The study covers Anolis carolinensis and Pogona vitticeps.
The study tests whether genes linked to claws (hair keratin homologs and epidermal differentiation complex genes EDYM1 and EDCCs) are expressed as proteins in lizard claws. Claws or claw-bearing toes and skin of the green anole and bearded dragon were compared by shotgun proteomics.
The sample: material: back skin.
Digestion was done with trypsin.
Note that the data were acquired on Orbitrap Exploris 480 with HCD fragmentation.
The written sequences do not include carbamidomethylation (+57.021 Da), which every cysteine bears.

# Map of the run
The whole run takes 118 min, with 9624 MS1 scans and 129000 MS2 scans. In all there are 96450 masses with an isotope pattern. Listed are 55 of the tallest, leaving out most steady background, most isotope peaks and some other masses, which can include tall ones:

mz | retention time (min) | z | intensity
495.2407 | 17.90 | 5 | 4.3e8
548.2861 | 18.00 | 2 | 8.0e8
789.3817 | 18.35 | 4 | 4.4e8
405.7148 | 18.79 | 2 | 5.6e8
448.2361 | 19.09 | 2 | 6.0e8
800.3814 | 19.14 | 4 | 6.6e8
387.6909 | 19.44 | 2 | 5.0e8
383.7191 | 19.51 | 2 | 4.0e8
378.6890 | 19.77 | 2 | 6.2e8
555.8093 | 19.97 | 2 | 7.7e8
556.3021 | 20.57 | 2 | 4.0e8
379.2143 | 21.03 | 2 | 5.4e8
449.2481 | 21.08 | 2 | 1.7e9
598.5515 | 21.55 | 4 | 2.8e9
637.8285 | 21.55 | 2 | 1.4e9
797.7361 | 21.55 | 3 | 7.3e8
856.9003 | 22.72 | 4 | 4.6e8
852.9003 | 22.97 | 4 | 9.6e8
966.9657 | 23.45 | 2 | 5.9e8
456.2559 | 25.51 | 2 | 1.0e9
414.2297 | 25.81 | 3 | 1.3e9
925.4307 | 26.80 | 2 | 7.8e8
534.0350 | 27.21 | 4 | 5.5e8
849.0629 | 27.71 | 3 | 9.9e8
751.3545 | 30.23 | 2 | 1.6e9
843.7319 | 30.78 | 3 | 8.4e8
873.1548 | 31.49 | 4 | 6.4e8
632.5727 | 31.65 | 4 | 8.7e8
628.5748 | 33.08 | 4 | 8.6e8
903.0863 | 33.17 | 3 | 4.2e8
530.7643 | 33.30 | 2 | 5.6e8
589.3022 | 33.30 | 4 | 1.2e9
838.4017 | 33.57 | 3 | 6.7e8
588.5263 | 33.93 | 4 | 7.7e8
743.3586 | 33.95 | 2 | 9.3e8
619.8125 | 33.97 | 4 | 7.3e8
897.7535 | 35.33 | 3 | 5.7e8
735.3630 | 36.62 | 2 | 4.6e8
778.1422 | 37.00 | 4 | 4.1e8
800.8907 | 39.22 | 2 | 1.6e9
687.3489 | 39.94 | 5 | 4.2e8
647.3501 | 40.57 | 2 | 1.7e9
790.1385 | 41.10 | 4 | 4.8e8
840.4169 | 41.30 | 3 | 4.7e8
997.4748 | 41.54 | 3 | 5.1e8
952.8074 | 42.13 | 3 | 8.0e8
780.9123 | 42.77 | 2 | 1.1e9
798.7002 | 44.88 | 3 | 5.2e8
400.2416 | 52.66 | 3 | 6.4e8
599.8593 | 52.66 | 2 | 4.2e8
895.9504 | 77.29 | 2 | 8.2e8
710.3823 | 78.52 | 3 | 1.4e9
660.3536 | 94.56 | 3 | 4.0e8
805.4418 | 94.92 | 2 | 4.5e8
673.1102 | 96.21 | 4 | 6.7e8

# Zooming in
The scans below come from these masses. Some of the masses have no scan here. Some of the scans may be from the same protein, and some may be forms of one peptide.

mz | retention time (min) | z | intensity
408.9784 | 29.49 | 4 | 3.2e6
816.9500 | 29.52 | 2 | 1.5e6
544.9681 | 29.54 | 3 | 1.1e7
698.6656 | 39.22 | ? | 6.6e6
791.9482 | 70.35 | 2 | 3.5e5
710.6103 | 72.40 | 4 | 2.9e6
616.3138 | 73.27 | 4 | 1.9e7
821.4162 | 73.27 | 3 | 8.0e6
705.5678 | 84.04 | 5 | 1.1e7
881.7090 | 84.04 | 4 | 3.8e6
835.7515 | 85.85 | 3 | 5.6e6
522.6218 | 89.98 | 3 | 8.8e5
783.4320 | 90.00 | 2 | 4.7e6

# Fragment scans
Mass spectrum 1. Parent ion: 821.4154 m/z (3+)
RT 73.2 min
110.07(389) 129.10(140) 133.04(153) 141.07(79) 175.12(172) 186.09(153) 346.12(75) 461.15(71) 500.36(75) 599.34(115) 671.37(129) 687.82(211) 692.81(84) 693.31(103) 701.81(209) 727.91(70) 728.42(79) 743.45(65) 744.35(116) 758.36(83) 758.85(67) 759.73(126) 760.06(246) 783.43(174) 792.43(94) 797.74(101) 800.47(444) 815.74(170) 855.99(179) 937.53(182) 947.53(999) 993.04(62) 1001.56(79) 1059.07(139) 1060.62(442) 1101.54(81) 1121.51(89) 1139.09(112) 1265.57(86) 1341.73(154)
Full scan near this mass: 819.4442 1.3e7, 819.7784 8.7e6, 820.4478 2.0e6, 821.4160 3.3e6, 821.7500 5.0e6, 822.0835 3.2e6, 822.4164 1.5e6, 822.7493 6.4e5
Call: ANCDQYKQIGSHLFGNELIVR, 0.99
Protein: Alpha-fetoprotein-like (LOC110089918, A0A6J0V7Y0)
Peak annotations:
ion	m/z
imm(H)	110.07
imm(C(cam))	133.04
y1	175.12
b2	186.09
b3	346.12
b4	461.15
y4	500.36
y10²⁺	599.34
y12²⁺	671.37
b12-H2O²⁺	692.81
b12-NH3²⁺	693.31
b12²⁺	701.81
y13²⁺	727.91
y13²⁺ 13C	728.42
y6	743.45
b13²⁺	758.36
y19³⁺	759.73
y19³⁺ 13C	760.06
y7-NH3	783.43
y20³⁺	797.74
y7	800.47
prec-NH3³⁺	815.74
y15²⁺	855.99
y16²⁺	937.53
y8	947.53
y17-NH3²⁺	993.04
y17²⁺	1001.56
y18²⁺	1059.07
y9	1060.62
b9	1121.51
y19²⁺	1139.09
b11	1265.57
y12	1341.73

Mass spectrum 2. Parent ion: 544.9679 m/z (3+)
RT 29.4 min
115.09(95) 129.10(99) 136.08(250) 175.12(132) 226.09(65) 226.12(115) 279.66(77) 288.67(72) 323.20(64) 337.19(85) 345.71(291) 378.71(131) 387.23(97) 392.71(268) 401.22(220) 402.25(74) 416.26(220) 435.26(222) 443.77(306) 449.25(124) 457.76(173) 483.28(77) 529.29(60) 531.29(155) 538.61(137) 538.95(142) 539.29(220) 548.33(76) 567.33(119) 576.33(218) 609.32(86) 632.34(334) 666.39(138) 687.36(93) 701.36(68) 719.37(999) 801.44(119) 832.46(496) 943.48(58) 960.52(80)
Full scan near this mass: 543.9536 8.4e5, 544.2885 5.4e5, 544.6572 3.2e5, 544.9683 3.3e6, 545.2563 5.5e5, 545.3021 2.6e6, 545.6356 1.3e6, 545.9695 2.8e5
Call: YGRKAPQLSTDQLR, 0.99
Protein: Alpha-fetoprotein-like (LOC110089918, A0A6J0V7Y0)
Peak annotations:
ion	m/z
imm(Y)	136.08
y1	175.12
int. PQ	226.12
b5-H2O²⁺	279.66
b5²⁺	288.67
b6²⁺	337.19
b7-NH3²⁺	392.71
b7²⁺	401.22
y3	416.26
b8-NH3²⁺	449.25
b8²⁺	457.76
y9²⁺	529.29
y4	531.29
prec-NH3³⁺	539.29
a5	548.33
b5	576.33
b11²⁺	609.32
y5	632.34
y6-H2O	701.36
y6	719.37
b7	801.44
y7	832.46
y8-NH3	943.48
y8	960.52

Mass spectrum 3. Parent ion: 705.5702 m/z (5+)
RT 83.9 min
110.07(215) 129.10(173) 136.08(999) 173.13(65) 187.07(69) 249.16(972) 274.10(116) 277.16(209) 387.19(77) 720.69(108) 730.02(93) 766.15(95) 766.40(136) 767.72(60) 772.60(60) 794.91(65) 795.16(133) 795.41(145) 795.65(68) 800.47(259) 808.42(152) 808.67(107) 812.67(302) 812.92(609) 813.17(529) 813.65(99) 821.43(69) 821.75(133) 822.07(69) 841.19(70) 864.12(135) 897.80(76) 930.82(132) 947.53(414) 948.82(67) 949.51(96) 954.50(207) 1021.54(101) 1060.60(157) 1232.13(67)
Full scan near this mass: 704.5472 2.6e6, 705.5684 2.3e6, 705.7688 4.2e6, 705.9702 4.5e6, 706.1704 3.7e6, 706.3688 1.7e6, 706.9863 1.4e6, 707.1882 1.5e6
Call: YIADSLATVKANCDQYKQIGSHLFGNELIVR, 0.90
Protein: Alpha-fetoprotein-like (LOC110089918, A0A6J0V7Y0)
Peak annotations:
ion	m/z
imm(H)	110.07
imm(Y)	136.08
int. AD	187.07
a2	249.16
int. ADS	274.10
b2	277.16
int. IADS	387.19
y7	800.47
b22³⁺	822.07
y22³⁺	864.12
y24³⁺	930.82
y8	947.53
y25³⁺	954.50

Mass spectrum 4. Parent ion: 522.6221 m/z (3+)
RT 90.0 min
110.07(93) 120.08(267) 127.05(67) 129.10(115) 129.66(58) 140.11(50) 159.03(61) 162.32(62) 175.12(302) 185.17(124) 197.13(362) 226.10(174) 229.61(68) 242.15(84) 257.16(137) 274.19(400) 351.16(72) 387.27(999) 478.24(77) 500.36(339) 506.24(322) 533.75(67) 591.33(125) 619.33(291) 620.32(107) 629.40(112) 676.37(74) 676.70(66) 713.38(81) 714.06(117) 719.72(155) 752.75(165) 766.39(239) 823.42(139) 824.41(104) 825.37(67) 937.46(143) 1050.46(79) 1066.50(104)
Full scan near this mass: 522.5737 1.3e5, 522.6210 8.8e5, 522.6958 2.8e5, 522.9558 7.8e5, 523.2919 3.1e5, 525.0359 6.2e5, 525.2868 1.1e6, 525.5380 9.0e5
Call: (pyro)-QIGSHLFGNELIVR, 0.99
Protein: Alpha-fetoprotein-like (LOC110089918, A0A6J0V7Y0)
Peak annotations:
ion	m/z
imm(H)	110.07
imm(F)	120.08
y1	175.12
a2	197.13
y2-NH3	257.16
y2	274.19
b4-H2O	351.16
y3	387.27
y4	500.36
b5	506.24
b10²⁺	533.75
a6	591.33
b6	619.33
y5	629.40
b7	766.39
b8	823.42
b9	937.46
b10	1066.50

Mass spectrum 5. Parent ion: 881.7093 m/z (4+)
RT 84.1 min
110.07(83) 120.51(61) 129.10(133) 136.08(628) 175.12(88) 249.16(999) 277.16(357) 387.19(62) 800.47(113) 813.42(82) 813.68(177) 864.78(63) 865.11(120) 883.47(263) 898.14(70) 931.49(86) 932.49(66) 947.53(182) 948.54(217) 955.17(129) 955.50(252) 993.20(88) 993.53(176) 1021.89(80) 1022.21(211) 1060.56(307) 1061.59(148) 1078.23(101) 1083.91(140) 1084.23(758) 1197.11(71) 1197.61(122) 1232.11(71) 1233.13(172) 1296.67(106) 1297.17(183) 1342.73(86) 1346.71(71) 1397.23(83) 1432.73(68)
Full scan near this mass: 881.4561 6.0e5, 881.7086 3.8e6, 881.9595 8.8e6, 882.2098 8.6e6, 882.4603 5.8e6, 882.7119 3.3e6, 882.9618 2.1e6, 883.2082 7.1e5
The same neutral mass as scan 3, at another charge and at about the same time. Shared peaks include scan 3's b2, y7 and y8.
Call: YIADSLATVKANCDQYKQIGSHLFGNELIVR, 0.60
Protein: Alpha-fetoprotein-like (LOC110089918, A0A6J0V7Y0), if the peptide is right
Peak annotations:
ion	m/z
imm(H)	110.07
imm(Y)	136.08
y1	175.12
a2	249.16
b2	277.16
int. IADS	387.19
y7	800.47
y8	947.53
y8 13C	948.54

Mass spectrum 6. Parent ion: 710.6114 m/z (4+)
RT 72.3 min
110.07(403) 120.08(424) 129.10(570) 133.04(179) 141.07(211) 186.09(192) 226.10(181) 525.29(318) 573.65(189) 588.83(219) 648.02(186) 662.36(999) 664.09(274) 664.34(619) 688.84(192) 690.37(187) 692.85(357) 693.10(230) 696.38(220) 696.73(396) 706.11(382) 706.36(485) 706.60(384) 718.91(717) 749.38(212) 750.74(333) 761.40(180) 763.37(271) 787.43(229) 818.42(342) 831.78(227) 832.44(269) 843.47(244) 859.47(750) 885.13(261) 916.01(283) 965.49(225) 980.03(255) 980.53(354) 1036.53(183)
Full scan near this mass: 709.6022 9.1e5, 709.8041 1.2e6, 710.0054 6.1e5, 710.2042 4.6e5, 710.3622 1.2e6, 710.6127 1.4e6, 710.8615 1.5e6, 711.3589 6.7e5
Call: ANCDQYKQIGSHLFGNELIVRYGR isolated at M+1, 0.90
Protein: Alpha-fetoprotein-like (LOC110089918, A0A6J0V7Y0)
Peak annotations:
ion	m/z
imm(H)	110.07
imm(F)	120.08
imm(C(cam))	133.04
b2	186.09
y13³⁺	525.29
y10²⁺	588.83
y11²⁺	662.36
y22⁴⁺	664.09
y22⁴⁺ 13C	664.34
y18³⁺	696.38
prec-NH3⁴⁺	706.11
prec-NH3⁴⁺ 13C	706.36
prec-NH3⁴⁺ 13C2	706.60
y12²⁺	718.91
y19³⁺	750.74
b20³⁺	763.37
y13²⁺	787.43
y21³⁺	831.78
y15²⁺	859.47
y22³⁺	885.13
y16²⁺	916.01
y17²⁺	980.03
y17²⁺ 13C	980.53

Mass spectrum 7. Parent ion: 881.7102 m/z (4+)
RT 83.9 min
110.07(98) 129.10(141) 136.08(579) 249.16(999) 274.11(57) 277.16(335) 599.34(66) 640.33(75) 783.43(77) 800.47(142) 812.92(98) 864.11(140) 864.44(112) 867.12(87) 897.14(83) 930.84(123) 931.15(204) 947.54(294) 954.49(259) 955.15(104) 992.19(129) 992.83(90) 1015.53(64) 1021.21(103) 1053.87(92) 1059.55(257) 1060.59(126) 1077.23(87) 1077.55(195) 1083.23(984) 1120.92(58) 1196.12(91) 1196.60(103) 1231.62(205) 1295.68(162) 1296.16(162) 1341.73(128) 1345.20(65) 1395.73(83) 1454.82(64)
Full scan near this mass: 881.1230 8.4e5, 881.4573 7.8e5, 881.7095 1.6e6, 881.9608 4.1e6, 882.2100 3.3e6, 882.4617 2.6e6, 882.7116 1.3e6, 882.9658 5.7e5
The same neutral mass as scan 3, in a different charge state and at about the same time. The peaks in common include that scan's b2, y7, y8, y22³⁺ and y25³⁺.
Call: YIADSLATVKANCDQYKQIGSHLFGNELIVR, 0.99
Protein: Alpha-fetoprotein-like (LOC110089918, A0A6J0V7Y0)
Peak annotations:
ion	m/z
imm(H)	110.07
imm(Y)	136.08
a2	249.16
int. ADS	274.11
b2	277.16
y10²⁺	599.34
y7	800.47
y22³⁺	864.11
y23³⁺	897.14
y8	947.54
y25³⁺	954.49
y26³⁺	992.19
y27³⁺	1021.21
y28³⁺	1059.55
y29³⁺	1083.23
y30³⁺	1120.92
y21²⁺	1231.62
y22²⁺	1295.68
y12	1341.73
y23²⁺	1345.20
y24²⁺	1395.73
y13	1454.82

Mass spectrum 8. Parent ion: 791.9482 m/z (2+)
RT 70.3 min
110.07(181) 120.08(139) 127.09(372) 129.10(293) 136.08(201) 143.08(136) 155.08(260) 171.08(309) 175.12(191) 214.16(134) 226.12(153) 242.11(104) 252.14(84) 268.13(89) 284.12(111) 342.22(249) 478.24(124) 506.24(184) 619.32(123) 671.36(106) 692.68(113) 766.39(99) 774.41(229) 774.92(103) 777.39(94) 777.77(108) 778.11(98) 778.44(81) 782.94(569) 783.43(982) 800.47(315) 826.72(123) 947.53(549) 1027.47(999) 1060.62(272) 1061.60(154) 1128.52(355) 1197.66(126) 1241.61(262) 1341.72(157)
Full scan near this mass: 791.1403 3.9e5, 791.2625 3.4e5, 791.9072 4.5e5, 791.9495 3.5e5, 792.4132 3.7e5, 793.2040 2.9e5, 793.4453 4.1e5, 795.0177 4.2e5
Compared with scan 1, this peptide measures about 879.34 Da lighter. The peaks in common include scan 1's y1, y7, y8, y9, y12 and y12²⁺.
Call: QIGSHLFGNELIVR, 0.90
Protein: Alpha-fetoprotein-like (LOC110089918, A0A6J0V7Y0)
Peak annotations:
ion	m/z
imm(H)	110.07
imm(F)	120.08
y1	175.12
a2	214.16
b5-NH3	506.24
b6-NH3	619.32
y12²⁺	671.36
b7-NH3	766.39
prec-H2O²⁺	782.94
prec-NH3²⁺	783.43
y7	800.47
y8	947.53
y9	1060.62
y10	1197.66
y12	1341.72

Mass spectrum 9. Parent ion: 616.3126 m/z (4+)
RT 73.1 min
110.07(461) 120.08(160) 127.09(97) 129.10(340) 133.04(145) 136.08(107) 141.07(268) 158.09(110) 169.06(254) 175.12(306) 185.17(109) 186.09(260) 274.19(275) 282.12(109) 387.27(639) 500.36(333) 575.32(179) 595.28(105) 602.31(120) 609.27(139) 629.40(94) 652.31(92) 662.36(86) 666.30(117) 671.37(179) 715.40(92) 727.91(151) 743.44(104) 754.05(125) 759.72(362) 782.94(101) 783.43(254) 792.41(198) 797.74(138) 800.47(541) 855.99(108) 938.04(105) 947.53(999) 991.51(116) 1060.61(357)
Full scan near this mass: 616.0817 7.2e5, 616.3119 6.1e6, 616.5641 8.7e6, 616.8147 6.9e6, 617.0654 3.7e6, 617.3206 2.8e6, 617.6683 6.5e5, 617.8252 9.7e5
The same neutral mass as scan 1, at another charge and at about the same time. The peaks in common include that scan's y7, y8, y9, y12²⁺, y13²⁺, y15²⁺, y19³⁺ and y20³⁺.
Call: ANCDQYKQIGSHLFGNELIVR, 0.99
Protein: Alpha-fetoprotein-like (LOC110089918, A0A6J0V7Y0)
Peak annotations:
ion	m/z
imm(H)	110.07
imm(F)	120.08
imm(C(cam))	133.04
imm(Y)	136.08
a2	158.09
b2-NH3	169.06
y1	175.12
b2	186.09
y2	274.19
int. GSH	282.12
y3	387.27
y4	500.36
y5	629.40
y12-H2O²⁺	662.36
y12²⁺	671.37
y13²⁺	727.91
y6	743.44
y19³⁺	759.72
y14-H2O²⁺	782.94
y7-NH3	783.43
y20³⁺	797.74
y7	800.47
y15²⁺	855.99
y8	947.53
y9	1060.61

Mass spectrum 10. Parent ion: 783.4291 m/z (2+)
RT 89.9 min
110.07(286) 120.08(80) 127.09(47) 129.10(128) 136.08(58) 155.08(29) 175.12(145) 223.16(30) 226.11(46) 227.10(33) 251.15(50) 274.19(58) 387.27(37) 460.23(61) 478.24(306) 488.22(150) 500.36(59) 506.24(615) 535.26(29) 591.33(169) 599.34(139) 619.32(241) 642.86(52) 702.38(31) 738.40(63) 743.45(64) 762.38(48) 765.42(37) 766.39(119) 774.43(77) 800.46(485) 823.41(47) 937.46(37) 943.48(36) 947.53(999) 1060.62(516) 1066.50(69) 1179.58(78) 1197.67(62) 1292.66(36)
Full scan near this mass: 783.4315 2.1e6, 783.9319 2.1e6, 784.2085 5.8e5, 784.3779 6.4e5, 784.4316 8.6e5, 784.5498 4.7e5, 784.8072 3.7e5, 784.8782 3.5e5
The same neutral mass as scan 4, in a different charge state and at about the same time. Shared peaks include that scan's b7, b8, b9, b10, y1, y2, y3 and y4.
Call: (pyro)-QIGSHLFGNELIVR, 0.99
Protein: Alpha-fetoprotein-like (LOC110089918, A0A6J0V7Y0)
Peak annotations:
ion	m/z
imm(H)	110.07
imm(F)	120.08
y1	175.12
int. HL-CO	223.16
int. HL	251.15
y2	274.19
y3	387.27
b9-H2O²⁺	460.23
a5	478.24
b5-H2O	488.22
y4	500.36
b5	506.24
a6	591.33
y10²⁺	599.34
b6	619.32
y11²⁺	642.86
a7	738.40
y6	743.45
b7	766.39
prec-H2O²⁺	774.43
y7	800.46
b8	823.41
b9	937.46
y8	947.53
y9	1060.62
b10	1066.50
b11	1179.58
y10	1197.67
b12	1292.66

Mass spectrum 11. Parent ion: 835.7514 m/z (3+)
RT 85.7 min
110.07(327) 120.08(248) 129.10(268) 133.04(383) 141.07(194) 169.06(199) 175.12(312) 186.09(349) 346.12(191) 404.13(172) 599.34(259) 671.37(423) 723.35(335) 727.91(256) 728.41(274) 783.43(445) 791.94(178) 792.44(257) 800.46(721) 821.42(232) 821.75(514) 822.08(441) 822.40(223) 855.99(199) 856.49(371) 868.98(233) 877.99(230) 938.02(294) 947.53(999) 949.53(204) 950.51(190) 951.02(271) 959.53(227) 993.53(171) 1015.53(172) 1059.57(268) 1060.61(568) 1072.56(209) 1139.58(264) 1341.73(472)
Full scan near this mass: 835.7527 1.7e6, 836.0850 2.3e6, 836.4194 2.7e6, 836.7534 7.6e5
Relative to scan 1, the neutral mass is about 43.01 Da heavier. The peaks in common include that scan's y1, y7, y8, y9, y10²⁺, y12, y12²⁺ and y13²⁺.
Call: ANCDQYK(carb)QIGSHLFGNELIVR, 0.65
Protein: Alpha-fetoprotein-like (LOC110089918, A0A6J0V7Y0), if the peptide is right
Peak annotations:
ion	m/z
imm(H)	110.07
imm(F)	120.08
imm(C(cam))	133.04
b2-NH3	169.06
y1	175.12
b2	186.09
b3	346.12
int. CDQ	404.13
y10²⁺	599.34
y12²⁺	671.37
y13²⁺	727.91
y7-NH3	783.43
y14²⁺	791.94
y7	800.46
y15-NH3²⁺	868.98
y8	947.53
y16-NH3²⁺	950.51
y9	1060.61
y12	1341.73

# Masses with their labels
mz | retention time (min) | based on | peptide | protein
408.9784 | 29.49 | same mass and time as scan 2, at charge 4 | YGRKAPQLSTDQLR | Alpha-fetoprotein-like (A0A6J0V7Y0)
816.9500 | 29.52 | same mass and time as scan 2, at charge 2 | YGRKAPQLSTDQLR | Alpha-fetoprotein-like (A0A6J0V7Y0)
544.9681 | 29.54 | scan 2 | YGRKAPQLSTDQLR | Alpha-fetoprotein-like (A0A6J0V7Y0)
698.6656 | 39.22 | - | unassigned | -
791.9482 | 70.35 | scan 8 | QIGSHLFGNELIVR | Alpha-fetoprotein-like (A0A6J0V7Y0)
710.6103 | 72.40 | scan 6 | ANCDQYKQIGSHLFGNELIVRYGR isolated at M+1 | Alpha-fetoprotein-like (A0A6J0V7Y0)
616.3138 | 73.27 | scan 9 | ANCDQYKQIGSHLFGNELIVR | Alpha-fetoprotein-like (A0A6J0V7Y0)
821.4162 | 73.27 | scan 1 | ANCDQYKQIGSHLFGNELIVR | Alpha-fetoprotein-like (A0A6J0V7Y0)
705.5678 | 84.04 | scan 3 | YIADSLATVKANCDQYKQIGSHLFGNELIVR | Alpha-fetoprotein-like (A0A6J0V7Y0)
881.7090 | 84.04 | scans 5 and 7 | YIADSLATVKANCDQYKQIGSHLFGNELIVR | Alpha-fetoprotein-like (A0A6J0V7Y0)
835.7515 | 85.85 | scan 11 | ANCDQYK(carb)QIGSHLFGNELIVR (uncertain) | Alpha-fetoprotein-like (A0A6J0V7Y0), if the peptide is right
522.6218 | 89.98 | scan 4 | (pyro)-QIGSHLFGNELIVR | Alpha-fetoprotein-like (A0A6J0V7Y0)
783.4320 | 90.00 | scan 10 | (pyro)-QIGSHLFGNELIVR | Alpha-fetoprotein-like (A0A6J0V7Y0)

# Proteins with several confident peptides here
- Scans 1, 2, 3, 4, 6, 7, 8, 9 and 10: 5 peptides of Alpha-fetoprotein-like (LOC110089918, A0A6J0V7Y0). These scans cover residues 407-451 of its 613 residues. Scans 5 and 11 may belong here too.